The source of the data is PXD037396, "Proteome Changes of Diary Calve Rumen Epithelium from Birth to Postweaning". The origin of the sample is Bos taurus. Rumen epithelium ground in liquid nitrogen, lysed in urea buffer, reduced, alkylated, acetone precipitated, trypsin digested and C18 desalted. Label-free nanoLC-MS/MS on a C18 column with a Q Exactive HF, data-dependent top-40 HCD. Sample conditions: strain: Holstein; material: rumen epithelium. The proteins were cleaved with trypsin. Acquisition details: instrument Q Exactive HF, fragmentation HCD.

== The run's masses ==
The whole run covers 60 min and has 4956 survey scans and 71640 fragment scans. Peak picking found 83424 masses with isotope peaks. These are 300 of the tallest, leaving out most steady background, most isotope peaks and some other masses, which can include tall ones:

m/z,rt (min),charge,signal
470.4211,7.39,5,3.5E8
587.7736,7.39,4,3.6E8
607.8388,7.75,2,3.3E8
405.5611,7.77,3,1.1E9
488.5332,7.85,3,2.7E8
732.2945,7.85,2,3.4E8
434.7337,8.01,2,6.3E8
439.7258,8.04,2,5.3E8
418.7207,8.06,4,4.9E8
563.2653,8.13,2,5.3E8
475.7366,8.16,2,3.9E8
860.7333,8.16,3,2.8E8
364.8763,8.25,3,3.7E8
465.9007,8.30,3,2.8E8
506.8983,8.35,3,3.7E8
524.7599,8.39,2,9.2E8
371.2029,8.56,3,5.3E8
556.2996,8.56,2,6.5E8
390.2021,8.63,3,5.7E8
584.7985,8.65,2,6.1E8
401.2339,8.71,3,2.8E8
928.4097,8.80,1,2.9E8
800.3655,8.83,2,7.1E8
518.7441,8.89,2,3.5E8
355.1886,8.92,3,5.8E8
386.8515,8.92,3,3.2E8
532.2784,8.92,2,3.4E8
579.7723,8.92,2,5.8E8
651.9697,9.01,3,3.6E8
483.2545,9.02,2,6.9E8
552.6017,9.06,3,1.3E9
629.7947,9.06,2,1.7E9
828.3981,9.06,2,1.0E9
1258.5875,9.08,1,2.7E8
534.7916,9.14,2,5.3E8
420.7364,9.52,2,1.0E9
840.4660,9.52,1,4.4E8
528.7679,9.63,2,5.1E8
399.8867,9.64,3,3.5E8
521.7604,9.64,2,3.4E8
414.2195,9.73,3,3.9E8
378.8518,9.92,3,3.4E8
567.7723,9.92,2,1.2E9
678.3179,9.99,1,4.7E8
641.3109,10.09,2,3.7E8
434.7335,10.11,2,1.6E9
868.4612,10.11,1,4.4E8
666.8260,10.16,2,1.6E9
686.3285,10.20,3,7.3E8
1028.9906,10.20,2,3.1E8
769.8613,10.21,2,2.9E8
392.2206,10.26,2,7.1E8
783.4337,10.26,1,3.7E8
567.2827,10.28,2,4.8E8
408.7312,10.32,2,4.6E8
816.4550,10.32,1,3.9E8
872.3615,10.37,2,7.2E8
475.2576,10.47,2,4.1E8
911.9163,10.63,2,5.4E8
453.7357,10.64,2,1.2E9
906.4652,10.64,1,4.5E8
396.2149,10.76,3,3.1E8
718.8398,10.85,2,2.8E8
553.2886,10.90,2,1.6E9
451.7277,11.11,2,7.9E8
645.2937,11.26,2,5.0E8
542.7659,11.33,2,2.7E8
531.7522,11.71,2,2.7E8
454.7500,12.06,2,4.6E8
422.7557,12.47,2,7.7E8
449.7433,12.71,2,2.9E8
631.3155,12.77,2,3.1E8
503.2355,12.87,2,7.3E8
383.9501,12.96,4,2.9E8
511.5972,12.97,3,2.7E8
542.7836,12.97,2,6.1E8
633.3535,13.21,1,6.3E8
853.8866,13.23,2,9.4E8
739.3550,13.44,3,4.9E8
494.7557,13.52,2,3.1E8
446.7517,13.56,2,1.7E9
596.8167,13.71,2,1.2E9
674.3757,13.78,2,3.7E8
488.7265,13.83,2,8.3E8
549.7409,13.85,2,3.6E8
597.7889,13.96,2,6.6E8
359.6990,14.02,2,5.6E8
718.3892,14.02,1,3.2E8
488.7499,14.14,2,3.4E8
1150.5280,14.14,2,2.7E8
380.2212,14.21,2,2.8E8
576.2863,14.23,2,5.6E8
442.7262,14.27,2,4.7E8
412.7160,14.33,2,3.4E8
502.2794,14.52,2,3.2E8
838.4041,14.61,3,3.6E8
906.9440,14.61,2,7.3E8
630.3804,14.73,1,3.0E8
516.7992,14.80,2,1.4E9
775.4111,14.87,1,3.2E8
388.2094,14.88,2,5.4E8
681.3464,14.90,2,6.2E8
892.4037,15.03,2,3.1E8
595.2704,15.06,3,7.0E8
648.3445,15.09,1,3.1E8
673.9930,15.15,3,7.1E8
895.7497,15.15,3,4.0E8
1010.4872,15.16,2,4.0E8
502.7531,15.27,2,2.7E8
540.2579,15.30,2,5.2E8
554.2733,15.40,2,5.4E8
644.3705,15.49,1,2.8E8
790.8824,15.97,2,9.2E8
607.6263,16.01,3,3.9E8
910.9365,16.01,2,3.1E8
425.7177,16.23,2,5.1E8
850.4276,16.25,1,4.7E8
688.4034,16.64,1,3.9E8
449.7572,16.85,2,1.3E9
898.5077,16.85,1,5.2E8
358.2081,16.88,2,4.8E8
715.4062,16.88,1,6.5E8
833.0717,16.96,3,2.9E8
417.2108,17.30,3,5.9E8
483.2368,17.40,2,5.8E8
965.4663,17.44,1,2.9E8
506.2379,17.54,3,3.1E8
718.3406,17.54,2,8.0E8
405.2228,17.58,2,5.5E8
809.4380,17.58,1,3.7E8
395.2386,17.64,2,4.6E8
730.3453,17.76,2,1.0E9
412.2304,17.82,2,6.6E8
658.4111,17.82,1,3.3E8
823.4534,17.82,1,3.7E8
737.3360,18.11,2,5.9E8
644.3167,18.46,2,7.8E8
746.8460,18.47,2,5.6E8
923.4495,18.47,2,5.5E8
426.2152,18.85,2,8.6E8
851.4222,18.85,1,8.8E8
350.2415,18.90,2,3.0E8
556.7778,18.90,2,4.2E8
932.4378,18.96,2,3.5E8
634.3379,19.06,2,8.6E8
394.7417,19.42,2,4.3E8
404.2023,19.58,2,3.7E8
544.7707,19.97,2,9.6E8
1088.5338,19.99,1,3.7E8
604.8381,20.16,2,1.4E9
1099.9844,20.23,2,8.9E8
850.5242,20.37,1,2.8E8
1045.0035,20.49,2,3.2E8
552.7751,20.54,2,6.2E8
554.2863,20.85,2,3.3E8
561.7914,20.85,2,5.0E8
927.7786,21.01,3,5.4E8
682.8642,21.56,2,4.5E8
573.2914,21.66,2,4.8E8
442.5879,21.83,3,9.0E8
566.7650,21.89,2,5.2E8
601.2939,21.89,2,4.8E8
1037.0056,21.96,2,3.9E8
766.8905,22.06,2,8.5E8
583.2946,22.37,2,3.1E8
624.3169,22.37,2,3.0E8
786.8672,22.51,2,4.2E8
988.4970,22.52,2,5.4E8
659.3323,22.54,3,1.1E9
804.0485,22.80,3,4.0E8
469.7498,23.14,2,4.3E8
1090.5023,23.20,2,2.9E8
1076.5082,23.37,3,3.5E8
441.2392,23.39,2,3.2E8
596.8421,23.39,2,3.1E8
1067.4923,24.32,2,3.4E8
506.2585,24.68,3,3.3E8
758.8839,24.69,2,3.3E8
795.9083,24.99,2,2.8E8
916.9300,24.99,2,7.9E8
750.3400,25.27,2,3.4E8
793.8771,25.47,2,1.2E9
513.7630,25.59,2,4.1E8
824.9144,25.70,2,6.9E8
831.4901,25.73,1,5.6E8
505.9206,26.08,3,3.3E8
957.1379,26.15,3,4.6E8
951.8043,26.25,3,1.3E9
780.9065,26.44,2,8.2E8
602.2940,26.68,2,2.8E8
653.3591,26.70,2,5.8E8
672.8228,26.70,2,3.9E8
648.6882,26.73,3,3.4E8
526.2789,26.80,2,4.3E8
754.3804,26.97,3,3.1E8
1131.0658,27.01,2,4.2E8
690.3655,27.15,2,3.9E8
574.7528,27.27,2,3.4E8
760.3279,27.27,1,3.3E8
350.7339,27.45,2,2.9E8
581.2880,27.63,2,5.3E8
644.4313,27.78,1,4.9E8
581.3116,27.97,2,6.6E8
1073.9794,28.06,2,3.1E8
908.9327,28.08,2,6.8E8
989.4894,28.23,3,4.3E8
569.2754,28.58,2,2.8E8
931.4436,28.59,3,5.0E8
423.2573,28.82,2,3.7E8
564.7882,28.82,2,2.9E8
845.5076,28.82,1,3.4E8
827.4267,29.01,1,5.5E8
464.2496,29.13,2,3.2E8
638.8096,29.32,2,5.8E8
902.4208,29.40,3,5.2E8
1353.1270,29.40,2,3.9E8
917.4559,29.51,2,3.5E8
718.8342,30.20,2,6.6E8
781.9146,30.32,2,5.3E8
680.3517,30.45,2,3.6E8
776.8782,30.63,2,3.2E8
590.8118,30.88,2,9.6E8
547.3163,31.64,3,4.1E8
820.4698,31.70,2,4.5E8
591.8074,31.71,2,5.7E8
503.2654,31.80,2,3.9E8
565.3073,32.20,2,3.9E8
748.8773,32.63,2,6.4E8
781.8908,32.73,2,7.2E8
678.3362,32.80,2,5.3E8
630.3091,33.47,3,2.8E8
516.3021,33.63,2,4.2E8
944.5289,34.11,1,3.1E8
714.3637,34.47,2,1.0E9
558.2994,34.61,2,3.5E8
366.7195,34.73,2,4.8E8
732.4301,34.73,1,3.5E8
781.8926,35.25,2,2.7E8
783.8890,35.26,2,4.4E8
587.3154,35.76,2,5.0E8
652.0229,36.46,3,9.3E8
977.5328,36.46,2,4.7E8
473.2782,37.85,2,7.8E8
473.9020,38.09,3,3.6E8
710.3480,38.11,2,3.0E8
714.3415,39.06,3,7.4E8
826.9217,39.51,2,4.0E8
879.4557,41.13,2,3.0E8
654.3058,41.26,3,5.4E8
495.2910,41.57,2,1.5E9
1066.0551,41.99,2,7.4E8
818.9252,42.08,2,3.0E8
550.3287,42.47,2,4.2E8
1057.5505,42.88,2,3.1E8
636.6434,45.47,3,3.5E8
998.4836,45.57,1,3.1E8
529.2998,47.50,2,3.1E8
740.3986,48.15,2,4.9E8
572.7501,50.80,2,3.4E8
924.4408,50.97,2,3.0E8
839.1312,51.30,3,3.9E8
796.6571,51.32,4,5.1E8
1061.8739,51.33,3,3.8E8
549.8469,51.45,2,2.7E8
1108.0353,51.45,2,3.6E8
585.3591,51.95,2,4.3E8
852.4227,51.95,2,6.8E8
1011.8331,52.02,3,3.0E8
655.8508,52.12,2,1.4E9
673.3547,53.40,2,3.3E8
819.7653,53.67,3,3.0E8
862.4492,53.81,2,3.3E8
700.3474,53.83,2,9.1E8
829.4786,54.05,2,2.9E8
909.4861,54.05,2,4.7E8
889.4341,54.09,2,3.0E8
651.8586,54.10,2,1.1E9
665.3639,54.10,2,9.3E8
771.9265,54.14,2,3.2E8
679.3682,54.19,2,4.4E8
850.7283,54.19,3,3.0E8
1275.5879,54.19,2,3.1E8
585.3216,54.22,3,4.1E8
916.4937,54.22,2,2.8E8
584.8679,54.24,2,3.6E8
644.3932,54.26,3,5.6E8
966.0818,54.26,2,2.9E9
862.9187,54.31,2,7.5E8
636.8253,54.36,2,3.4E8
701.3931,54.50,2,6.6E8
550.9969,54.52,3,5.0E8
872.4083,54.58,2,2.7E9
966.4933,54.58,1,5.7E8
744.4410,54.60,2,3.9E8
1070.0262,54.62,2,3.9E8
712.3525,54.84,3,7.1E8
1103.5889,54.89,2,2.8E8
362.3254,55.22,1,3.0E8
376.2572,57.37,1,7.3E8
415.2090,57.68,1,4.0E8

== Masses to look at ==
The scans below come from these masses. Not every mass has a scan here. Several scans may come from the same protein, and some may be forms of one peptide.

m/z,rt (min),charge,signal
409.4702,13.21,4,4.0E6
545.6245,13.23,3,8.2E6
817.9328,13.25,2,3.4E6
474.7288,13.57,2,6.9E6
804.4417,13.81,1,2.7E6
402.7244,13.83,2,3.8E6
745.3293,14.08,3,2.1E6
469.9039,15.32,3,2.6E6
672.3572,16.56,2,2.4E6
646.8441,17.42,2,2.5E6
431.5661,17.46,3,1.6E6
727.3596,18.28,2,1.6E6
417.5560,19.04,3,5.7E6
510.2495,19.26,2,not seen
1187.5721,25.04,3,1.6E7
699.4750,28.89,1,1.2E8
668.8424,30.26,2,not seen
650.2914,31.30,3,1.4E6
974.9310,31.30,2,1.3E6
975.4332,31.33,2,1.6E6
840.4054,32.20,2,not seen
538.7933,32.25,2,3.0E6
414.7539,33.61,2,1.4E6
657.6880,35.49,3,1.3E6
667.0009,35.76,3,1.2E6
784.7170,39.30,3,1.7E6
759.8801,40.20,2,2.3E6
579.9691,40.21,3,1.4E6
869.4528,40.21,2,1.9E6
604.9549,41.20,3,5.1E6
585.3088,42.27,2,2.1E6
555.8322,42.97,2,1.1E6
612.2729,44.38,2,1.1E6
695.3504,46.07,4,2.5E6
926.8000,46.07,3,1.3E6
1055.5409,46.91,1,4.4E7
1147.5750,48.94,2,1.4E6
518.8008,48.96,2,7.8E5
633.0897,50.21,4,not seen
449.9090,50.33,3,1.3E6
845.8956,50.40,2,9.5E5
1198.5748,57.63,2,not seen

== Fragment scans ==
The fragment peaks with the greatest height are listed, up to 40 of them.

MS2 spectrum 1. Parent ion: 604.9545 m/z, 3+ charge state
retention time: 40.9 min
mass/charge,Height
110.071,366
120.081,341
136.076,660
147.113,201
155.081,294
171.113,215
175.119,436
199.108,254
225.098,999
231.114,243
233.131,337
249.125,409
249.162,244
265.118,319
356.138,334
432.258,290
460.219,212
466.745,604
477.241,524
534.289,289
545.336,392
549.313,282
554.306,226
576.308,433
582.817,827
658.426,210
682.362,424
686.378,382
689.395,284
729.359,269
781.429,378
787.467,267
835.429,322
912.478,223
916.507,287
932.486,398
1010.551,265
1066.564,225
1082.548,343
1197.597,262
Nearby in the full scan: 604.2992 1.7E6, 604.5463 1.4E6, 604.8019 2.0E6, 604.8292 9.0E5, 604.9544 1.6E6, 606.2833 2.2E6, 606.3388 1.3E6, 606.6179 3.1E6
Ions assigned:
| m/z | ion |
|---|---|
| 225.098 | b2 |
| 136.076 | imm Y |
| 175.119 | y1 |
| 682.362 | y5 |
| 781.429 | y6 |
| 110.071 | imm H |
| 356.138 | b3 |
| 729.359 | y12^2 |
| 1197.597 | y10 |
| 1066.564 | y9 |
Match: SHMPYMDAVVHEIQR
ID confidence: high
Protein: unspecific monooxygenase (CYP2C90, A0AAA9TR99)

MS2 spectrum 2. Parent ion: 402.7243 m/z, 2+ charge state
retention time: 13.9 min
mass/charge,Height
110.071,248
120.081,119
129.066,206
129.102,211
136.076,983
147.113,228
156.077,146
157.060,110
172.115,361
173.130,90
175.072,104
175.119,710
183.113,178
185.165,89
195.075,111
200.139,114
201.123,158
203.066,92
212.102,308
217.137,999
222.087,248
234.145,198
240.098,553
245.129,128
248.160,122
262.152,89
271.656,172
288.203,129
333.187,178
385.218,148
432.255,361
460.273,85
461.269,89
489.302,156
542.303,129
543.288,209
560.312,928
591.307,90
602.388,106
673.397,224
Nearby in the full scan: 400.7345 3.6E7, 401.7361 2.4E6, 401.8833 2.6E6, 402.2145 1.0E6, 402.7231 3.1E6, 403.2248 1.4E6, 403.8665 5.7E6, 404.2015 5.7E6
Ions assigned:
| m/z | ion |
|---|---|
| 217.137 | a2 |
| 560.312 | y5 |
| 175.119 | y1 |
| 432.255 | y4 |
| 673.397 | y6 |
| 543.288 | b5 |
| 333.187 | y3 |
| 271.656 | y5-H2O^2 |
| 542.303 | y5-H2O |
| 245.129 | b2 |
| 262.152 | y2 |
Match: MIQVASR
ID confidence: fairly high
Competing matches: MLQVASR (very low)
Protein: a variant or close relative of Aldehyde oxidase 1 (AOX1, P48034)

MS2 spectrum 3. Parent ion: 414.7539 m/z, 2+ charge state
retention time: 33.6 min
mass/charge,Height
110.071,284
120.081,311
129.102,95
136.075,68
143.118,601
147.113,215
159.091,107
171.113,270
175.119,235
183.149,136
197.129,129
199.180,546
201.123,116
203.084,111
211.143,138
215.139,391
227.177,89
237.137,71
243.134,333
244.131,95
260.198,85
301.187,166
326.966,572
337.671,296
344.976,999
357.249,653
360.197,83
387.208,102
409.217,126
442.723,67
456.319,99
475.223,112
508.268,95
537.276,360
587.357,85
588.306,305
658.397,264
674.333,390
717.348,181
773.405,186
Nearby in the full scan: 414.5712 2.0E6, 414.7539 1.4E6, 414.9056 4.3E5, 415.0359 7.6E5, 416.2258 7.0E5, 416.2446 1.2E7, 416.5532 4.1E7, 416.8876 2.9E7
Ions assigned:
| m/z | ion |
|---|---|
| 357.249 | y3 |
| 143.118 | a2 |
| 171.113 | b2 |
| 658.397 | y6 |
| 147.113 | y1 |
| 456.319 | y4 |
| 129.102 | y1-H2O |
| 587.357 | y5 |
| 260.198 | y2 |
Match: GLAMVPLK
ID confidence: high
Protein: Aldehyde oxidase 1 (AOX1, P48034)

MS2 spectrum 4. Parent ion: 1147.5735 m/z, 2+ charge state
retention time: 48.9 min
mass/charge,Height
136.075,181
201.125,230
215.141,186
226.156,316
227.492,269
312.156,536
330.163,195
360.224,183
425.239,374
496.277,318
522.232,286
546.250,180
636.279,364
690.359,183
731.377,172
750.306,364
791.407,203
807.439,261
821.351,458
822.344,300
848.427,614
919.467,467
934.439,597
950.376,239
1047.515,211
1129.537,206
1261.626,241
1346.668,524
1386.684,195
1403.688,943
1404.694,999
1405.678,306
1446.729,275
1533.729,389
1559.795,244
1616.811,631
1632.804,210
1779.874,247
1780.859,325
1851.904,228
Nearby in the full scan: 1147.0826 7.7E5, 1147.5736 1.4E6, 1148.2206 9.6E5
Ions assigned:
| m/z | ion |
|---|---|
| 1404.694 | y13 iso1 |
| 1403.688 | y13 |
| 1616.811 | y16 |
| 934.439 | y8 |
| 312.156 | b3-H2O |
| 1346.668 | y12 |
| 821.351 | y7 |
| 425.239 | b4-H2O |
| 636.279 | y5 |
| 750.306 | y6 |
| 496.277 | b5-H2O |
| 522.232 | y4 |
| 1779.874 | y17 |
| 1559.795 | y15 |
| 1047.515 | y9 |
| 791.407 | b8 |
| 330.163 | b3 |
| 1386.684 | y13-NH3 |
| 215.141 | a2 |
| 136.075 | imm Y |
Match: ELSIAYGGVGPTTILANNSC(+57.02)QK selected as M+1
ID confidence: high
Protein: Aldehyde oxidase 1 (AOX1, P48034)

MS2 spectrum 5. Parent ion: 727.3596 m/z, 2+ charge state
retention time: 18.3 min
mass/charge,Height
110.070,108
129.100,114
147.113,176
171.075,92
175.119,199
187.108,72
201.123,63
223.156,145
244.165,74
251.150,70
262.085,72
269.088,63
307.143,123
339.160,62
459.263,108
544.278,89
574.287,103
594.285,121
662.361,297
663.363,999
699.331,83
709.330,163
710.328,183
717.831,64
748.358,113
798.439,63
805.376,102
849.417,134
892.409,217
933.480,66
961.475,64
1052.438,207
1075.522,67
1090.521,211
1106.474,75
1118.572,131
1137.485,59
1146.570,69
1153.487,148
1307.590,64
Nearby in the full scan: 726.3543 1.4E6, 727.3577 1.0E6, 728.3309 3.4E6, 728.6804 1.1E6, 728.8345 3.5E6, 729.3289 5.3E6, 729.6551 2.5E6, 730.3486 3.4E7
Ions assigned:
| m/z | ion |
|---|---|
| 147.113 | y1 |
| 1118.572 | a10 |
| 307.143 | y2 |
| 129.100 | y1-H2O |
| 262.085 | b2 |
| 1146.570 | b10 |
| 1075.522 | b9 |
Match: C(+57.02)TGYRPIINAC(+57.02)K selected as M+1
ID confidence: fairly high
Protein: Aldehyde oxidase 1 (AOX1, P48034)

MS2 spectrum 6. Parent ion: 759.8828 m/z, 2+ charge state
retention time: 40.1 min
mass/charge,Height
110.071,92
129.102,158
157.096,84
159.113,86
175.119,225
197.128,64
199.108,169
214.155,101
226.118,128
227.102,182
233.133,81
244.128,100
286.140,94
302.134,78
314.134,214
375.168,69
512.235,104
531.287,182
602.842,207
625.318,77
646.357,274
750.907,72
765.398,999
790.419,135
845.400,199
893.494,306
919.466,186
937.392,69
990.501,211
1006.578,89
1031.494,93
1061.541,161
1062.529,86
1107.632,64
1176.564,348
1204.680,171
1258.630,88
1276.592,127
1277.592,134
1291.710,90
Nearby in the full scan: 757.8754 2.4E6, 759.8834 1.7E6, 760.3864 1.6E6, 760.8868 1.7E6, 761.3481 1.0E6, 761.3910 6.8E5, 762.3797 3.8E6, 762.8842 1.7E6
Ions assigned:
| m/z | ion |
|---|---|
| 1176.564 | y11 |
| 175.119 | y1 |
| 990.501 | y9 |
| 919.466 | y8 |
| 1061.541 | y10 |
| 129.102 | a2 |
| 790.419 | y7 |
| 226.118 | b3-H2O |
| 244.128 | b3 |
| 286.140 | internal VDA |
| 157.096 | b2 |
| 302.134 | internal SVD |
Match: GVSVDAAEC(+57.02)TALGLR
ID confidence: high
Protein: Mitochondrial amidoxime reducing component 2 (MTARC2, Q1LZH1)

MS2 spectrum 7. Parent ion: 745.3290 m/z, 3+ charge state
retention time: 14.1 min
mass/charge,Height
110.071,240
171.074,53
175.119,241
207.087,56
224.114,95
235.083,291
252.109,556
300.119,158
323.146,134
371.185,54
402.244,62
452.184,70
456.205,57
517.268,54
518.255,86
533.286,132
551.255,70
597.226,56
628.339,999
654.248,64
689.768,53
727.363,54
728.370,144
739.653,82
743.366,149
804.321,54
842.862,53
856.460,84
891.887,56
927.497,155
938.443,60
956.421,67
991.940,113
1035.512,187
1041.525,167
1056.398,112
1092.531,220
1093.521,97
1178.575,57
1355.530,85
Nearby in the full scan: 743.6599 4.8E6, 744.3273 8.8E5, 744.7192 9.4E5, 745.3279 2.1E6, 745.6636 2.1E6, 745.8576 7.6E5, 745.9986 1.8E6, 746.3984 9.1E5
Ions assigned:
| m/z | ion |
|---|---|
| 628.339 | y5 |
| 252.109 | b2 |
| 235.083 | b2-NH3 |
| 175.119 | y1 |
| 110.071 | imm H |
| 1041.525 | y9 |
| 927.497 | y8 |
| 743.366 | y6 |
| 323.146 | b3 |
| 991.940 | y17^2 |
| 1056.398 | b9 |
| 224.114 | a2 |
| 856.460 | y7 |
| 739.653 | precursor-NH3^3 |
| 551.255 | b5 |
| 452.184 | b4 |
| 956.421 | y16^2 |
| 654.248 | b11^2 |
| 402.244 | y3 |
| 1178.575 | y10 |
| 597.226 | b10^2 |
| 891.887 | y15^2 |
| 689.768 | b12^2 |
Match: NHAEVC(+57.02)QGC(+57.02)HNAIDPEVQR
ID confidence: high
Protein: Testin (TES, Q2YDE9)

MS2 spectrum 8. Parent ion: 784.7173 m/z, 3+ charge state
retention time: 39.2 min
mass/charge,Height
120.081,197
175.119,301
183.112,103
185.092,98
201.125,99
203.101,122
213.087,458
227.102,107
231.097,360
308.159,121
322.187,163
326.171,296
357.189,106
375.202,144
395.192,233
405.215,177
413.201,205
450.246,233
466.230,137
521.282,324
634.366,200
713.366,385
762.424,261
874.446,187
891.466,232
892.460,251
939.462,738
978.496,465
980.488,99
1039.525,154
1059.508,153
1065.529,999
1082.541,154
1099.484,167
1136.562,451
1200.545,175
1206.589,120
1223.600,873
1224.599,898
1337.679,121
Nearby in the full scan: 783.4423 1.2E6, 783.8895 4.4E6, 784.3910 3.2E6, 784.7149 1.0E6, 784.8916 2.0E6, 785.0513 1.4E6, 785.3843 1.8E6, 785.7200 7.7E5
Ions assigned:
| m/z | ion |
|---|---|
| 939.462 | y8 |
| 713.366 | y6 |
| 175.119 | y1 |
| 892.460 | b9 |
| 413.201 | y7-NH3^2 |
| 120.081 | imm F |
| 874.446 | b9-H2O |
| 1200.545 | y10 |
| 1099.484 | y9 |
| 1039.525 | b10 |
| 357.189 | y6^2 |
Match: GHPLGETVTFLTC(+57.02)PEPQQGQR
ID confidence: fairly high
Protein: Fatty acid synthase (FASN, Q71SP7)
Probable co-eluting peptide: ETISASSEQLAQFR [z=2] - b2 231.097, y2 322.187, y3 450.246, y4 521.282, y5 634.366, y6 762.424, y7 891.466, y8 978.496, y9 1065.529, y10 1136.562, y11 1223.600

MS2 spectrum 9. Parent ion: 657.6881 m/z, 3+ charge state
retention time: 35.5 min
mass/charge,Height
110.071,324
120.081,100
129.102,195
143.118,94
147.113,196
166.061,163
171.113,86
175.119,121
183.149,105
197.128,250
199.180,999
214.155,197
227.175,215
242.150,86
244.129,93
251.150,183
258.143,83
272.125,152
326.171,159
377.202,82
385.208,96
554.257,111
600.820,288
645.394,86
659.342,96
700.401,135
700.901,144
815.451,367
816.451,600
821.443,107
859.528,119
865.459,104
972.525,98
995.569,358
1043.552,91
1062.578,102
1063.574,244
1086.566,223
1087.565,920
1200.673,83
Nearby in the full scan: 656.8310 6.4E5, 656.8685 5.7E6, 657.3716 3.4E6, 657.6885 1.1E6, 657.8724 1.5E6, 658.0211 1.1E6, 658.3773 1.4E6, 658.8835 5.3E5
Ions assigned:
| m/z | ion |
|---|---|
| 995.569 | y9 |
| 110.071 | imm H |
| 214.155 | a2 |
| 147.113 | y1 |
| 129.102 | y1-H2O |
| 700.901 | y13^2 iso1 |
| 700.401 | y13^2 |
| 554.257 | b5-H2O |
| 865.459 | y16^2 |
| 659.342 | b12^2 |
| 242.150 | b2 |
Match: QLSQDPIGHPIMHLSGIK
ID confidence: fairly high
Protein: Aldehyde oxidase 1 (AOX1, P48034)

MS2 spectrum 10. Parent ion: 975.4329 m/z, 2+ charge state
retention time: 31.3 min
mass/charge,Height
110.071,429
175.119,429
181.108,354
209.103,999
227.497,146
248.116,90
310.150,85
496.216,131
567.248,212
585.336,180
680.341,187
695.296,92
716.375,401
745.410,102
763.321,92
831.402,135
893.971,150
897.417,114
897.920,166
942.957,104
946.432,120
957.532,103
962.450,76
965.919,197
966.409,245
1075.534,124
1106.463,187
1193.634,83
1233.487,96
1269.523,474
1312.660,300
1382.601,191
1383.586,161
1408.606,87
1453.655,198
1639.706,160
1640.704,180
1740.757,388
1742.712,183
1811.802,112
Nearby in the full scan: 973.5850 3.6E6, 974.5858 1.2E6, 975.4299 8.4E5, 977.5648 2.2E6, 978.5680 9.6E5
Ions assigned:
| m/z | ion |
|---|---|
| 209.103 | b2 |
| 1269.523 | y10 |
| 110.071 | imm H |
| 175.119 | y1 |
| 716.375 | y6 |
| 1740.757 | y15 |
| 181.108 | a2 |
| 966.409 | precursor-NH3^2 |
| 567.248 | b6 |
| 1453.655 | y12 |
| 965.919 | precursor-H2O^2 |
| 1382.601 | y11 |
| 680.341 | b7 |
| 1106.463 | y9 |
| 1640.704 | y14 iso1 |
| 585.336 | y5 |
| 1639.706 | y14 |
| 831.402 | y7 |
| 496.216 | b5 |
| 946.432 | y8 |
| 1811.802 | y16 |
| 1233.487 | b11 |
| 310.150 | b3 |
Match: HATGEAIYC(+57.02)DDMPVVDR selected as M+1
ID confidence: high
Protein: Aldehyde oxidase 1 (AOX1, P48034)

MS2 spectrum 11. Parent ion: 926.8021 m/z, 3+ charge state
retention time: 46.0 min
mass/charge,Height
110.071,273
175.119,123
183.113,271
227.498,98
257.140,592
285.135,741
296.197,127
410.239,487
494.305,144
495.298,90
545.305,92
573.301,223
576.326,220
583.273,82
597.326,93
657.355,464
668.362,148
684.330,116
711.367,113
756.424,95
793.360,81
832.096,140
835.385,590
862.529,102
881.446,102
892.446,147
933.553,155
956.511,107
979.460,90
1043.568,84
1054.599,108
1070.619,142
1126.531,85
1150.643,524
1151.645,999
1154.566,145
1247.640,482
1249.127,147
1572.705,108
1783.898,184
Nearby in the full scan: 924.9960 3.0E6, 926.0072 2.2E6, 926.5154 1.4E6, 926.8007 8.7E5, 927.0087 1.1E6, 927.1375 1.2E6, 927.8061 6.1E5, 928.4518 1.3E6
Ions assigned:
| m/z | ion |
|---|---|
| 285.135 | b2 |
| 257.140 | a2 |
| 1247.640 | y21^2 |
| 110.071 | imm H |
| 1783.898 | y15 |
| 933.553 | y8 |
| 892.446 | y15^2 |
| 1070.619 | y9 |
| 832.096 | y21^3 |
| 175.119 | y1 |
| 711.367 | internal PLEQDK |
| 956.511 | y16^2 |
| 862.529 | y7 |
| 583.273 | internal PLEQD |
Match: HFPLEQDKPEEQTEHAFINVLTR
ID confidence: fairly high
Protein: Fatty acid synthase (FASN, Q71SP7)

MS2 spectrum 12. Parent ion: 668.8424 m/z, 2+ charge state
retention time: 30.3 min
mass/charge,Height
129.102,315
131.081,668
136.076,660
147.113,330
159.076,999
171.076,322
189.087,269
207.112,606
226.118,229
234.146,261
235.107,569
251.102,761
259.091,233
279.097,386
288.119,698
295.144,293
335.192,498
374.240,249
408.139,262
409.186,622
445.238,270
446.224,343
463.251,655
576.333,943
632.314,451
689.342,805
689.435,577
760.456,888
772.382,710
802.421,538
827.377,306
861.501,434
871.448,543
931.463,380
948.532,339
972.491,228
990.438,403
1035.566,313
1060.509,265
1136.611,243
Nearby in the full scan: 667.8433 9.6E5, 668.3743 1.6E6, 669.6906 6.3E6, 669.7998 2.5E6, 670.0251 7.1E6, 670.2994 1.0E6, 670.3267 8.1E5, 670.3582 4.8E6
Ions assigned:
| m/z | ion |
|---|---|
| 159.076 | a2 |
| 576.333 | y5 |
| 335.192 | y3 |
| 632.314 | b6 |
| 147.113 | y1 |
| 129.102 | y1-H2O |
| 234.146 | y2 |
Match: EGVAKM(+15.99)EQITSK
ID confidence: very low
Competing matches: EGVAKM(+15.99)EIQTSK (very low)
Protein: PiggyBac transposable element derived 1 (G3N1T1), if the peptide is right
Probable co-eluting peptide: DYEEIGPSIC(+57.02)R [z=2] - b2 279.097, b3 408.139, y6 689.342, y7 802.421, y8 931.463, y9 1060.509

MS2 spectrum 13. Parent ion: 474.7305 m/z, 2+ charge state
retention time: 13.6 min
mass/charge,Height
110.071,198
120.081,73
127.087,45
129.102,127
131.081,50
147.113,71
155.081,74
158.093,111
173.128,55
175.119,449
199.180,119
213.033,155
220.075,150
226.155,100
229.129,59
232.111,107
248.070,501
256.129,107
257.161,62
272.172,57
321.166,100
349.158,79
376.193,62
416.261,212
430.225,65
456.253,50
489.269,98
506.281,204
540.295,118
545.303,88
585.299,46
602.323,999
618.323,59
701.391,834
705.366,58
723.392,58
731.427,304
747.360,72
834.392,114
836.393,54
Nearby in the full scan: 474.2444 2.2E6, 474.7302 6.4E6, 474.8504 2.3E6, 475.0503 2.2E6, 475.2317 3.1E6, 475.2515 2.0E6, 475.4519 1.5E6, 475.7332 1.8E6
Ions assigned:
| m/z | ion |
|---|---|
| 602.323 | y6 |
| 701.391 | y7 |
| 248.070 | b2 |
| 175.119 | y1 |
| 416.261 | y4 |
| 220.075 | a2 |
| 158.093 | y1-NH3 |
| 545.303 | y5 |
| 229.129 | y2-NH3 |
| 585.299 | y6-NH3 |
Match: SC(+57.02)VGEGLAR
ID confidence: high
Protein: unspecific monooxygenase (CYP2C90, A0AAA9TR99)
Probable co-eluting peptide: LSEELSGGR [z=2] - y4 376.193, y6 618.323, y7 747.360, y8 834.392

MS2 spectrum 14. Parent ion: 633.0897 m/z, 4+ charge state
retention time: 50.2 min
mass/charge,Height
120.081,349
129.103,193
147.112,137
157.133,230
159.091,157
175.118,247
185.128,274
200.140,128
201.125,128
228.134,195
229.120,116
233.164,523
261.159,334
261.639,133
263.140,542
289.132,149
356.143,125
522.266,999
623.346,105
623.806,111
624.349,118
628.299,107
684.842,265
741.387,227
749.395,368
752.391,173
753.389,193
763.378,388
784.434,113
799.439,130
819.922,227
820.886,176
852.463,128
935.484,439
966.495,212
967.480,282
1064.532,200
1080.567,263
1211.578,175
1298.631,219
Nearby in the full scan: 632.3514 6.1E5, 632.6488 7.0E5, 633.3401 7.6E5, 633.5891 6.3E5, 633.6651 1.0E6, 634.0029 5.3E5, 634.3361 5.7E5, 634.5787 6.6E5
Ions assigned:
| m/z | ion |
|---|---|
| 522.266 | y4 |
| 935.484 | y8 |
| 749.395 | y6 |
| 684.842 | b12^2 |
| 175.118 | y1 |
| 741.387 | b13^2 |
| 289.132 | b2 |
| 261.639 | y4^2 |
| 356.143 | internal PEE |
| 624.349 | y16^3 |
| 628.299 | b11^2 |
Match: KC(+57.02)PSADLKPEEILISVNIPYSR
ID confidence: fairly high
Protein: Aldehyde oxidase 1 (AOX1, P48034)

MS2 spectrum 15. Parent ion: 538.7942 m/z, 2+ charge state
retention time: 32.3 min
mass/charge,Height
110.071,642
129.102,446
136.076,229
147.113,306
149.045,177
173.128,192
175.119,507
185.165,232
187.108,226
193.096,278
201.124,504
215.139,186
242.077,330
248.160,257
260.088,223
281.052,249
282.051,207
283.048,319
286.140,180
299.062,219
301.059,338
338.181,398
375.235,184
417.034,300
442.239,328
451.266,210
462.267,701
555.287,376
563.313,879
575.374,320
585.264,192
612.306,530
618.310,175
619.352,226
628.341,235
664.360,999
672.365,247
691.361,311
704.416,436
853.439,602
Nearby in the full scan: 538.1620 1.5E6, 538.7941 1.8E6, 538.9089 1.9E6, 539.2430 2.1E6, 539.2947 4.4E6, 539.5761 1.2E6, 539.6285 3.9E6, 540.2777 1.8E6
Ions assigned:
| m/z | ion |
|---|---|
| 129.102 | y1-H2O |
| 704.416 | y6 |
| 242.077 | b3-H2O |
| 575.374 | y5 |
| 147.113 | y1 |
| 248.160 | y2 |
| 260.088 | b3 |
Match: GSDLEITLTK
ID confidence: fairly high
Protein: Isoleucine--tRNA ligase, cytoplasmic (IARS1, A0AAA9TK25)
Probable co-eluting peptide: LSHLSVTDVTTSSLR [z=3] - y1 175.119, b2 201.124, b3 338.181, y3 375.235, b4 451.266, y4 462.267, y5 563.313, y6 664.360, b8 853.439

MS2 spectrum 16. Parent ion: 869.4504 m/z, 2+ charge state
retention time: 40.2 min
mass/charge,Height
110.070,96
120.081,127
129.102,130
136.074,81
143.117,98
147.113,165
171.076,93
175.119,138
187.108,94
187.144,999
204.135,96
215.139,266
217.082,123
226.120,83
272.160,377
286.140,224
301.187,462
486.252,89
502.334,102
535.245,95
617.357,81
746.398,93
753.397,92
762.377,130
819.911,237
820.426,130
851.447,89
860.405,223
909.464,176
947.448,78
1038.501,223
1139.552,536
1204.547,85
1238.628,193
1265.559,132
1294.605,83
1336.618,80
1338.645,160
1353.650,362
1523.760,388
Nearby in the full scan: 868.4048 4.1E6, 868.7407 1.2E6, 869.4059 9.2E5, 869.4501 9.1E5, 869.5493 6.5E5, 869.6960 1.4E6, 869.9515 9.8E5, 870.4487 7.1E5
Ions assigned:
| m/z | ion |
|---|---|
| 187.144 | a2 |
| 1139.552 | y9 |
| 1523.760 | y13 |
| 272.160 | b3 |
| 1353.650 | y11 |
| 215.139 | b2 |
| 286.140 | internal GLD |
| 1038.501 | y8 |
| 1238.628 | y10 |
| 909.464 | y7 |
| 147.113 | y1 |
| 762.377 | y13^2 |
| 129.102 | y1-H2O |
| 502.334 | y4 |
| 746.398 | y6 |
| 136.074 | imm Y |
| 617.357 | y5 |
| 1336.618 | y11-NH3 |
Match: TIGLDVTEYEDNLKK
ID confidence: high
Protein: Electron transfer flavoprotein-ubiquinone oxidoreductase, mitochondrial (ETFDH, Q2KIG0)

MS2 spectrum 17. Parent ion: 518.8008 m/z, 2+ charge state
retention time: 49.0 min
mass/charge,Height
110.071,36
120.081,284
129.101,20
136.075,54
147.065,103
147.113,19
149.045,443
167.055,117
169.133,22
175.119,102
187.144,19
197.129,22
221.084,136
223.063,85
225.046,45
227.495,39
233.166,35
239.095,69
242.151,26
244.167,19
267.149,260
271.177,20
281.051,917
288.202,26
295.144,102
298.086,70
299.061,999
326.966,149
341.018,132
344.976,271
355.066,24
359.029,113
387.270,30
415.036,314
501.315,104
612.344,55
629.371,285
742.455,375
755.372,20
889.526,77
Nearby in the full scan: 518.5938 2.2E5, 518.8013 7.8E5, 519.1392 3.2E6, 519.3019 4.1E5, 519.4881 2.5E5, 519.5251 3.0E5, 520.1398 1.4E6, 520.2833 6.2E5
Ions assigned:
| m/z | ion |
|---|---|
| 742.455 | y6 |
| 629.371 | y5 |
| 120.081 | imm F |
| 267.149 | a2 |
| 501.315 | y4 |
| 175.119 | y1 |
| 295.144 | b2 |
| 889.526 | y7 |
| 612.344 | y5-NH3 |
| 387.270 | y3 |
| 288.202 | y2 |
| 271.177 | y2-NH3 |
Match: FFIQNVLR
ID confidence: high
Protein: Isoleucine--tRNA ligase, cytoplasmic (IARS1, A0AAA9TK25)

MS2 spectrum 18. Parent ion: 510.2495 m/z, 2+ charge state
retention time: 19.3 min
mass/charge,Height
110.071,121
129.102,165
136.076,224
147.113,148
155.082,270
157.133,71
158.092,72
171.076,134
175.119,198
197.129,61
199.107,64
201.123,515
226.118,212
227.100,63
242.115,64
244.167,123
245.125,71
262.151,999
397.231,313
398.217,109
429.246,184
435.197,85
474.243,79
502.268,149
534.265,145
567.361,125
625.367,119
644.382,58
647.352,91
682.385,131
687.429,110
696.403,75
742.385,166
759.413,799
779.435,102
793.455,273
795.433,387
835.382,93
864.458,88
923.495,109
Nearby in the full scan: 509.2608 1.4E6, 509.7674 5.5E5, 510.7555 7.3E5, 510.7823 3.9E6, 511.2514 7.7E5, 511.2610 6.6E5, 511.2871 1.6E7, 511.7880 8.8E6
Ions assigned:
| m/z | ion |
|---|---|
| 262.151 | y2 |
| 175.119 | y1 |
| 835.382 | y7 |
| 158.092 | y1-NH3 |
| 157.133 | a2 |
| 245.125 | y2-NH3 |
Match: ALDLESESR
ID confidence: medium
Protein: MIT domain-containing protein 1 (MITD1, E1BGA2), if the peptide is right

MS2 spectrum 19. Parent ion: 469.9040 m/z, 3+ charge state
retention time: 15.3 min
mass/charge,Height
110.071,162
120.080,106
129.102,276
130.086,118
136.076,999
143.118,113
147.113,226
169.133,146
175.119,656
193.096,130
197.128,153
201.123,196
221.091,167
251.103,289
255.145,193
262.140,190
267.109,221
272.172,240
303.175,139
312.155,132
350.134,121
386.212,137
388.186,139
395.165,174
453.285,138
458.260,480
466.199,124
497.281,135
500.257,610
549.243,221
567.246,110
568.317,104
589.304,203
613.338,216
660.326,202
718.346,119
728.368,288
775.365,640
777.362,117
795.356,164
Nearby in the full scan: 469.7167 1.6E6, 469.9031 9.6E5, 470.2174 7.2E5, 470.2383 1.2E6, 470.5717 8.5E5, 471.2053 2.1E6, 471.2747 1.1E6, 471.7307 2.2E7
Ions assigned:
| m/z | ion |
|---|---|
| 175.119 | y1 |
| 500.257 | y4 |
| 728.368 | y6 |
| 272.172 | y2 |
| 267.109 | b2 |
| 549.243 | b5-H2O |
| 613.338 | y5 |
| 255.145 | y2-NH3 |
| 395.165 | b3 |
| 795.356 | b7 |
| 110.071 | imm H |
| 386.212 | y3 |
| 466.199 | b4 |
| 777.362 | b7-H2O |
| 567.246 | b5 |
Match: EHQATLDINNPR
ID confidence: high
Protein: unspecific monooxygenase (CYP2C90, A0AAA9TR99)

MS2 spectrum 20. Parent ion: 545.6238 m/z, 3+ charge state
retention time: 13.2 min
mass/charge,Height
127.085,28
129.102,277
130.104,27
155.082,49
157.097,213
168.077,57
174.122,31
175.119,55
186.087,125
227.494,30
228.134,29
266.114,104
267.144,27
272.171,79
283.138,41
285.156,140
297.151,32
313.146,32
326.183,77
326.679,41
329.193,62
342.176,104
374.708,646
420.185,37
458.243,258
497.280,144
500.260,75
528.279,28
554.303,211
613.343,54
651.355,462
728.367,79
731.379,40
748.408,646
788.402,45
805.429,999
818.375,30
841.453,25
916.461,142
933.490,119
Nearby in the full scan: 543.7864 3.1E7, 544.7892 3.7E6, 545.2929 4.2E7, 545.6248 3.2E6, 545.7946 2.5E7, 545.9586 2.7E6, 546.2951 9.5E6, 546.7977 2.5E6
Relative to scan 19, this peptide measures about 227.16 Da heavier. Shared peaks include that scan's y1, y2, y4, y5 and y6.
Ions assigned:
| m/z | ion |
|---|---|
| 272.171 | y2 |
| 728.367 | y6 |
| 500.260 | y4 |
| 175.119 | y1 |
| 613.343 | y5 |
| 841.453 | y7 |
Match: VKEHQATLDINNPR
ID confidence: fairly high
Protein: unspecific monooxygenase (CYP2C90, A0AAA9TR99)

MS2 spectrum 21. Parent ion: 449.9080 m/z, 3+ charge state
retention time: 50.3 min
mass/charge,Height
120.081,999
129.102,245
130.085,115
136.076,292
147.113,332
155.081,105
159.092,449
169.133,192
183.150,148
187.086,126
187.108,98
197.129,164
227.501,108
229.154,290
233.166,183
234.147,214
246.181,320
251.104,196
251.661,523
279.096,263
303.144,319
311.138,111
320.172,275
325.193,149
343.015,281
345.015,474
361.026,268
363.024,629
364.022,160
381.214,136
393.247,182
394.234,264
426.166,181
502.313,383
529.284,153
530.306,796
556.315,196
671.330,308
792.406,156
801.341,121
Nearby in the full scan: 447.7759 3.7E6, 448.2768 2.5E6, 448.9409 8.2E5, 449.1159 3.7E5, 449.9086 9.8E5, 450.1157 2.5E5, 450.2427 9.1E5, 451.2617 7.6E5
Ions assigned:
| m/z | ion |
|---|---|
| 120.081 | imm F |
| 530.306 | b4 |
| 502.313 | a4 |
| 147.113 | y1 |
| 246.181 | y2 |
| 303.144 | b2-NH3 |
| 671.330 | y5 |
| 136.076 | imm Y |
| 229.154 | y2-NH3 |
| 320.172 | b2 |
| 279.096 | internal DY |
| 129.102 | y1-H2O |
| 251.104 | internal DY-CO |
| 556.315 | y4 |
| 393.247 | y3 |
| 426.166 | internal FDY |
| 197.129 | y3^2 |
| 792.406 | b6 |
| 130.085 | y1-NH3 |
| 311.138 | internal YF |
Match: YRPLFDYFVK
ID confidence: high
Protein: Isoleucine--tRNA ligase, cytoplasmic (IARS1, A0AAA9TK25)

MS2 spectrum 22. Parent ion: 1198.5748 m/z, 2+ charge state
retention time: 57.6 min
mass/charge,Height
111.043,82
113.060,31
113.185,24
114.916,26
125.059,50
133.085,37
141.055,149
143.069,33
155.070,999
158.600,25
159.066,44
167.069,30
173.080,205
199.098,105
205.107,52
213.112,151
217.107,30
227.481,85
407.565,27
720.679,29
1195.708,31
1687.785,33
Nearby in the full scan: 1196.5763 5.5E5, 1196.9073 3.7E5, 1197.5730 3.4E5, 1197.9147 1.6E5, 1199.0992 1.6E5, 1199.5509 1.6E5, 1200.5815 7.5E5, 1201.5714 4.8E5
Ions assigned: none made
Match: no peptide assigned

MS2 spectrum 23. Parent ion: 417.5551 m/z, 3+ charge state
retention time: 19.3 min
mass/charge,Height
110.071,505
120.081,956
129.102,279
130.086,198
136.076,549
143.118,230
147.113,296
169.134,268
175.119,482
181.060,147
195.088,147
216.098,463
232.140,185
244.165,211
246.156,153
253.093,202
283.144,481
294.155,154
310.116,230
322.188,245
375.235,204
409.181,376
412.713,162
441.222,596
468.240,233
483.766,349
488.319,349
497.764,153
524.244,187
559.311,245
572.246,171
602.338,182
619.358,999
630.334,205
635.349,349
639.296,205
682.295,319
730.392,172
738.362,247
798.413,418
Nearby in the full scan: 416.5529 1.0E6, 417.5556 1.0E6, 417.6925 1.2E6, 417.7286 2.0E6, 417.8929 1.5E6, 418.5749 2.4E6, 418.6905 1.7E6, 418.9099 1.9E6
Ions assigned:
| m/z | ion |
|---|---|
| 136.076 | imm Y |
| 110.071 | imm H |
| 175.119 | y1 |
| 798.413 | y6 |
| 635.349 | y5 |
| 468.240 | y7^2 |
Match: ITTHYTVYPR
ID confidence: fairly high
Protein: Electron transfer flavoprotein-ubiquinone oxidoreductase, mitochondrial (ETFDH, Q2KIG0)

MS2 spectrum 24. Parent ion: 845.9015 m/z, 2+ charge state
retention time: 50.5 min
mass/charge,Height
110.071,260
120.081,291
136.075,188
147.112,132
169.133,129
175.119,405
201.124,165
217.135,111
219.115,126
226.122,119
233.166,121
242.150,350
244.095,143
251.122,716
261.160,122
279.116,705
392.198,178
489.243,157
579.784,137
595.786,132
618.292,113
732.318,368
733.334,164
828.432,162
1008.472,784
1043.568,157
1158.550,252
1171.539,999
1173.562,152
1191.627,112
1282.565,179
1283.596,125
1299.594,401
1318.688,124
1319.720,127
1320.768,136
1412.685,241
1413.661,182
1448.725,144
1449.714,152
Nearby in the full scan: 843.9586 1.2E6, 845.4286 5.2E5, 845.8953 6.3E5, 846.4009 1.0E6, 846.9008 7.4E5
Ions assigned:
| m/z | ion |
|---|---|
| 1171.539 | y9 |
| 1008.472 | y8 |
| 251.122 | a2 |
| 279.116 | b2 |
| 175.119 | y1 |
| 1299.594 | y10 |
| 732.318 | y6 |
| 242.150 | internal LQ |
| 120.081 | imm F |
| 1412.685 | y11 |
| 136.075 | imm Y |
| 1282.565 | y10-NH3 |
| 392.198 | b3 |
| 489.243 | y4 |
| 244.095 | internal NE |
| 261.160 | internal FL |
| 233.166 | internal FL-CO |
| 618.292 | y5 |
Match: MFLQYYLNEQGER
ID confidence: high
Protein: H/ACA ribonucleoprotein complex subunit 3 (NOP10, Q3ZBF2)

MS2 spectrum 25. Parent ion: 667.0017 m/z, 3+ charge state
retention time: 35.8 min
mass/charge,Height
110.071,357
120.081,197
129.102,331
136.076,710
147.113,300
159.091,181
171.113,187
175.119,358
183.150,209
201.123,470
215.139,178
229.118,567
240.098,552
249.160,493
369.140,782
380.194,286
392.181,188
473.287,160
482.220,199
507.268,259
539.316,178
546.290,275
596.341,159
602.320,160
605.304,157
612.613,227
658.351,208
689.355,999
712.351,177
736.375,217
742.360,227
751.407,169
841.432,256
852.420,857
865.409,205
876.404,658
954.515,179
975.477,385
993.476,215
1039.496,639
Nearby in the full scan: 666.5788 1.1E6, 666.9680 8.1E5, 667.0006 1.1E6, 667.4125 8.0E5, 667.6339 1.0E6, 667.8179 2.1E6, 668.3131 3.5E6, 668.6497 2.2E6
Ions assigned:
| m/z | ion |
|---|---|
| 136.076 | imm Y |
| 1039.496 | y9 |
| 249.160 | a2 |
| 110.071 | imm H |
| 129.102 | y1-H2O |
| 147.113 | y1 |
| 392.181 | b3 |
| 712.351 | y13^2 |
Match: YIDLAPTSVPHAVNC(+57.02)DVK
ID confidence: low
Protein: a variant or close relative of unspecific monooxygenase (CYP2C90, A0AAA9TR99), if the peptide is right

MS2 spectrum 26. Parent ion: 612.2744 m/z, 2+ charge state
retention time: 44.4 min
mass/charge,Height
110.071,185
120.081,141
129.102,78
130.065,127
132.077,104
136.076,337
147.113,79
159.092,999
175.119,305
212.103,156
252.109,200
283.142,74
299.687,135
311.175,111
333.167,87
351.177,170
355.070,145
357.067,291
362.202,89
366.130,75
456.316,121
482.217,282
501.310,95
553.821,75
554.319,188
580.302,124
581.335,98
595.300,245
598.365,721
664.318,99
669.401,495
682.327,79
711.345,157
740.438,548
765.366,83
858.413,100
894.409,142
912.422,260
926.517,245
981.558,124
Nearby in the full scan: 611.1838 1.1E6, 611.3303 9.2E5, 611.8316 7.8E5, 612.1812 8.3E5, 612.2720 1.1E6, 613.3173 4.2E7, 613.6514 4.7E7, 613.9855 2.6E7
Ions assigned:
| m/z | ion |
|---|---|
| 136.076 | imm Y |
| 711.345 | y7 |
| 120.081 | imm F |
| 580.302 | y6 |
| 858.413 | y8 |
| 362.202 | y4 |
| 147.113 | y1 |
| 129.102 | y1-H2O |
| 366.130 | b3 |
Match: SDYFMAFSAGK
ID confidence: fairly high
Protein: unspecific monooxygenase (CYP2C90, A0AAA9TR99)

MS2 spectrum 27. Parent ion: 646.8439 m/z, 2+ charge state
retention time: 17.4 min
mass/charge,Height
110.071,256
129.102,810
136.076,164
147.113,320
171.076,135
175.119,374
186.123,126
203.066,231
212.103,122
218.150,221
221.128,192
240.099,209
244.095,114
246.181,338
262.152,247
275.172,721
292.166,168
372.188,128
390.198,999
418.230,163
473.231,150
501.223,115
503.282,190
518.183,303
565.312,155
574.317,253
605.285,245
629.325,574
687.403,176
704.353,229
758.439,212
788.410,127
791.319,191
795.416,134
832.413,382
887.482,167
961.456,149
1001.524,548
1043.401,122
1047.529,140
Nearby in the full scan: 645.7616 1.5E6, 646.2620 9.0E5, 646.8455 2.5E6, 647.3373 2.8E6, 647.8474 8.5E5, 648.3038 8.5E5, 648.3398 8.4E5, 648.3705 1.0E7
Ions assigned:
| m/z | ion |
|---|---|
| 129.102 | y1-H2O |
| 1001.524 | y10 |
| 246.181 | y2 |
| 147.113 | y1 |
| 574.317 | y6 |
| 758.439 | y8 |
| 687.403 | y7 |
| 292.166 | b2 |
| 887.482 | y9 |
| 136.076 | imm Y |
| 418.230 | y4 |
| 565.312 | y11^2 |
| 372.188 | internal KNE |
Match: YKNEALGVGDVK
ID confidence: high
Protein: Testin (TES, Q2YDE9)

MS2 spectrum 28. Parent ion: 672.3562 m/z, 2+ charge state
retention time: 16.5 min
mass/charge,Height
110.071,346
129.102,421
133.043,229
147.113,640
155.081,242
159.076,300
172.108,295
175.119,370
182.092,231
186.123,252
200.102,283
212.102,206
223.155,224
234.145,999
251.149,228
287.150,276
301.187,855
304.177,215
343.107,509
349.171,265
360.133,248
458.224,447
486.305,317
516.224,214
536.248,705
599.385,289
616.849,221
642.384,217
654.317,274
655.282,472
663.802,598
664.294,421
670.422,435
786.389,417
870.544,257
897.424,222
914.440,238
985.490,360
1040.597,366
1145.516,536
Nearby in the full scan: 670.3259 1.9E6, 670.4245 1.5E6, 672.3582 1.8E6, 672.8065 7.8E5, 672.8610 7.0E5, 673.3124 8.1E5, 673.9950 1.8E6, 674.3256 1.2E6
Ions assigned:
| m/z | ion |
|---|---|
| 301.187 | y3 |
| 147.113 | y1 |
| 670.422 | y7 |
| 129.102 | y1-H2O |
| 486.305 | y5 |
| 159.076 | b2 |
| 599.385 | y6 |
| 870.544 | y9 |
| 186.123 | y2-H2O |
| 897.424 | b10-H2O |
| 212.102 | b3-H2O |
Match: ASADESLALGKPGK
ID confidence: fairly high
Protein: Fibroblast growth factor-binding protein 1 (FGFBP1, Q9MZ06)

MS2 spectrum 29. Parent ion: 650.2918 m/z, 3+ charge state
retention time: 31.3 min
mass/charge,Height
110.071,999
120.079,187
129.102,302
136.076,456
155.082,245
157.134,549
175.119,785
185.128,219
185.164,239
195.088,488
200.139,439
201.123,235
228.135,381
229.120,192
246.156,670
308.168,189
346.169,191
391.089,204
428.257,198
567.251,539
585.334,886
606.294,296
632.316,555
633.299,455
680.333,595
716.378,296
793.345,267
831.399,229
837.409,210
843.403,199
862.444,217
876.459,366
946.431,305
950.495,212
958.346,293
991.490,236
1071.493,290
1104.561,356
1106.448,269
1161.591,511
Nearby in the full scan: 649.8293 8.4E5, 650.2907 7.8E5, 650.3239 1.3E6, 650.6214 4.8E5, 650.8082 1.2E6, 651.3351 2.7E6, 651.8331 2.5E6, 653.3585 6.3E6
Ions assigned:
| m/z | ion |
|---|---|
| 110.071 | imm H |
| 585.334 | y5 |
| 175.119 | y1 |
| 680.333 | b7 |
| 567.251 | b6 |
| 136.076 | imm Y |
| 946.431 | y8 |
| 716.378 | y6 |
| 1106.448 | y9 |
| 831.399 | y7 |
| 391.089 | internal C(+57.02)DD |
| 843.403 | b8 |
Match: HATGEAIYC(+57.02)DDMPVVDR
ID confidence: high
Protein: Aldehyde oxidase 1 (AOX1, P48034)
Probable co-eluting peptide: HGLEAVSIMDAR [z=2] - b2 195.088, y2 246.156, b3 308.168, y8 862.444, y9 991.490, y11 1161.591

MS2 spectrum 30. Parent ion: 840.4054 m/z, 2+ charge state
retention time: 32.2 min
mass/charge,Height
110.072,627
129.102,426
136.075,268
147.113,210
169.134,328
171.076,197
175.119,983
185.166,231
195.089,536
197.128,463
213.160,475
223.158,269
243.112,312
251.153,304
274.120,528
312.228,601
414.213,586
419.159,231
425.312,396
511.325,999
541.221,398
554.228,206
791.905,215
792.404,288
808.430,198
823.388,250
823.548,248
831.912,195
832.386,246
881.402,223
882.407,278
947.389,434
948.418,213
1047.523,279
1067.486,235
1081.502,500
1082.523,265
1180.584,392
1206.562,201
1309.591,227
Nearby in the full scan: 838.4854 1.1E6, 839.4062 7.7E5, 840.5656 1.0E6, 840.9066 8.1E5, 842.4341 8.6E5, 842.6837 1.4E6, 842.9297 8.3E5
Ions assigned:
| m/z | ion |
|---|---|
| 1081.502 | y9 |
| 129.102 | y1-H2O |
| 1180.584 | y10 |
| 881.402 | y7 |
| 147.113 | y1 |
Match: SSEPVVTVSVEC(+57.02)QMK
ID confidence: fairly high
Protein: Protein SON (SON, F1MYN8)

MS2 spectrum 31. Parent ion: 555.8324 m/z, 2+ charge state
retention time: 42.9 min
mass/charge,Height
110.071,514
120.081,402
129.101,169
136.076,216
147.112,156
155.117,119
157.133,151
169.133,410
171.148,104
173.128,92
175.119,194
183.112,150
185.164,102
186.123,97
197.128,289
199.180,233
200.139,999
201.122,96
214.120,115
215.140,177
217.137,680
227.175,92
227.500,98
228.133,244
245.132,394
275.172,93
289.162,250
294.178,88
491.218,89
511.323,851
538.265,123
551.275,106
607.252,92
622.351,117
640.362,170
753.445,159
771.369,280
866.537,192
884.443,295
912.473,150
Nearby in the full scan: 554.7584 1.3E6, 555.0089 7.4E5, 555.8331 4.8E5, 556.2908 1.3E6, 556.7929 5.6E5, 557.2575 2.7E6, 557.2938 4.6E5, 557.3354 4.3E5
Ions assigned:
| m/z | ion |
|---|---|
| 200.139 | y2-H2O |
| 511.323 | y5 |
| 217.137 | a2 |
| 245.132 | b2 |
| 866.537 | y8 |
| 640.362 | y6 |
| 129.101 | y1-H2O |
| 753.445 | y7 |
| 147.112 | y1 |
| 622.351 | y6-H2O |
| 201.122 | y2-NH3 |
| 294.178 | internal PPV |
Match: IMLLEPPVAK
ID confidence: high
Protein: Protein SON (SON, F1MYN8)

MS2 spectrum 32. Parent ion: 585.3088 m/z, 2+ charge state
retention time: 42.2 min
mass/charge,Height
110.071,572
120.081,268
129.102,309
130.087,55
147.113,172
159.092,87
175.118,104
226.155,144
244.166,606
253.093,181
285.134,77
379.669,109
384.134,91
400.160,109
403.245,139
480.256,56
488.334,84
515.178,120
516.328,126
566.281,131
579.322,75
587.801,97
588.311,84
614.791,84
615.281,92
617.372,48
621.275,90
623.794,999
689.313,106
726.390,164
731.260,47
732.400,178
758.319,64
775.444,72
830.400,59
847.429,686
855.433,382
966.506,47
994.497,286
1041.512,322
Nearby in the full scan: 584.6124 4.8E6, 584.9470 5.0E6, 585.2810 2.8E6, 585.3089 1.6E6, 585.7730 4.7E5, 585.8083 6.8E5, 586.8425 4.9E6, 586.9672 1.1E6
Ions assigned:
| m/z | ion |
|---|---|
| 855.433 | y7 |
| 1041.512 | y8 |
| 120.081 | imm F |
| 726.390 | y6 |
| 175.118 | y1 |
| 159.092 | imm W |
| 579.322 | y5 |
| 480.256 | y4 |
Match: KWEFVSAFR
ID confidence: high
Protein: Aldehyde oxidase 1 (AOX1, P48034)
Probable co-eluting peptide: RVFITDDFHDMMPK [z=3] - y1 147.113, y2 244.166, b3 403.245, b4 516.328, b5 617.372, y5 621.275, b6 732.400, b7 847.429, b8 994.497

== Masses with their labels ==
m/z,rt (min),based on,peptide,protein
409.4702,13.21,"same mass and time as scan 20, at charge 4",VKEHQATLDINNPR,CYP2C90
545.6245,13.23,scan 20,VKEHQATLDINNPR,CYP2C90
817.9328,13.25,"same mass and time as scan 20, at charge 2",VKEHQATLDINNPR,CYP2C90
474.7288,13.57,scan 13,SC(+57.02)VGEGLAR,CYP2C90
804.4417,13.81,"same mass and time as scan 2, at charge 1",MIQVASR,a variant or close relative of AOX1
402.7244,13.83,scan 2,MIQVASR,a variant or close relative of AOX1
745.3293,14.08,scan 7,NHAEVC(+57.02)QGC(+57.02)HNAIDPEVQR,TES
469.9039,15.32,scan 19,EHQATLDINNPR,CYP2C90
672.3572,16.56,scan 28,ASADESLALGKPGK,FGFBP1
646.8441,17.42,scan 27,YKNEALGVGDVK,TES
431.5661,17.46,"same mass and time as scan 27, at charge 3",YKNEALGVGDVK,TES
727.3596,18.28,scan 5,C(+57.02)TGYRPIINAC(+57.02)K selected as M+1,AOX1
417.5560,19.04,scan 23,ITTHYTVYPR,ETFDH
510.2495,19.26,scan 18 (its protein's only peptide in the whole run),ALDLESESR (uncertain),"MITD1, if the peptide is right (rests on one peptide)"
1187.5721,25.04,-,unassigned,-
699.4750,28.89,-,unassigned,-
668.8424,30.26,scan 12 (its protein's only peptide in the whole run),EGVAKM(+15.99)EQITSK (only a guess),"PiggyBac transposable element derived 1 (G3N1T1), if the peptide is right (rests on one peptide)"
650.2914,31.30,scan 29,HATGEAIYC(+57.02)DDMPVVDR,AOX1
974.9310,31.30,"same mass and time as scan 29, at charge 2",HATGEAIYC(+57.02)DDMPVVDR,AOX1
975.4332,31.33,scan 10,HATGEAIYC(+57.02)DDMPVVDR selected as M+1,AOX1
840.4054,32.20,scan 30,SSEPVVTVSVEC(+57.02)QMK,SON
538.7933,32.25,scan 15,GSDLEITLTK,IARS1
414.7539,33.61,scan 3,GLAMVPLK,AOX1
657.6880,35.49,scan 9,QLSQDPIGHPIMHLSGIK,AOX1
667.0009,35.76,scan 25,YIDLAPTSVPHAVNC(+57.02)DVK (uncertain),"a variant or close relative of CYP2C90, if the peptide is right"
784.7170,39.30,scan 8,GHPLGETVTFLTC(+57.02)PEPQQGQR,FASN
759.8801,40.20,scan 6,GVSVDAAEC(+57.02)TALGLR,MTARC2
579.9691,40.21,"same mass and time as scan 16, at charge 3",TIGLDVTEYEDNLKK,ETFDH
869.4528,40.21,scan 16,TIGLDVTEYEDNLKK,ETFDH
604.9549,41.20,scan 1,SHMPYMDAVVHEIQR,CYP2C90
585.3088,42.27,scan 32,KWEFVSAFR,AOX1
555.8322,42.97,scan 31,IMLLEPPVAK,SON
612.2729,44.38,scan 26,SDYFMAFSAGK,CYP2C90
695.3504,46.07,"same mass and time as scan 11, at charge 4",HFPLEQDKPEEQTEHAFINVLTR,FASN
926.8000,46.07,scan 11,HFPLEQDKPEEQTEHAFINVLTR,FASN
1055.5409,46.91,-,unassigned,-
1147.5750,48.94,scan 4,ELSIAYGGVGPTTILANNSC(+57.02)QK selected as M+1,AOX1
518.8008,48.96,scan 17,FFIQNVLR,IARS1
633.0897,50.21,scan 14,KC(+57.02)PSADLKPEEILISVNIPYSR,AOX1
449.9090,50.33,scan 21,YRPLFDYFVK,IARS1
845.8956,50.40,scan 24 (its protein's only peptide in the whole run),MFLQYYLNEQGER,NOP10 (rests on one peptide)
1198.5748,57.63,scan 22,unassigned,-

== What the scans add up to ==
- Scans 1, 13, 19, 20 and 26: 5 peptides of unspecific monooxygenase (CYP2C90, A0AAA9TR99). These scans cover residues 248-261, 356-370, 435-445 and 447-455 of its 503 residues. Scan 25 may belong here too.
- Scans 2, 3, 4, 5, 9, 10, 14, 29 and 32: 8 peptides of Aldehyde oxidase 1 (AOX1, P48034) or of its close relatives.
- Scans 7 and 27: 2 peptides of Testin (TES, Q2YDE9). These scans cover residues 182-193 and 356-374 of its 421 residues.
- Scans 8 and 11: 2 peptides of Fatty acid synthase (FASN, Q71SP7). These scans cover residues 1352-1372 and 1518-1540 of its 2513 residues.
- Scans 15, 17 and 21: 3 peptides of Isoleucine--tRNA ligase, cytoplasmic (IARS1, A0AAA9TK25). These scans cover residues 305-314, 678-685 and 1078-1087 of its 1278 residues.
- Scans 16 and 23: 2 peptides of Electron transfer flavoprotein-ubiquinone oxidoreductase, mitochondrial (ETFDH, Q2KIG0). These scans cover residues 42-51 and 427-441 of its 617 residues.
- Scans 30 and 31: 2 peptides of Protein SON (SON, F1MYN8). These scans cover residues 257-271 and 287-296 of its 2422 residues.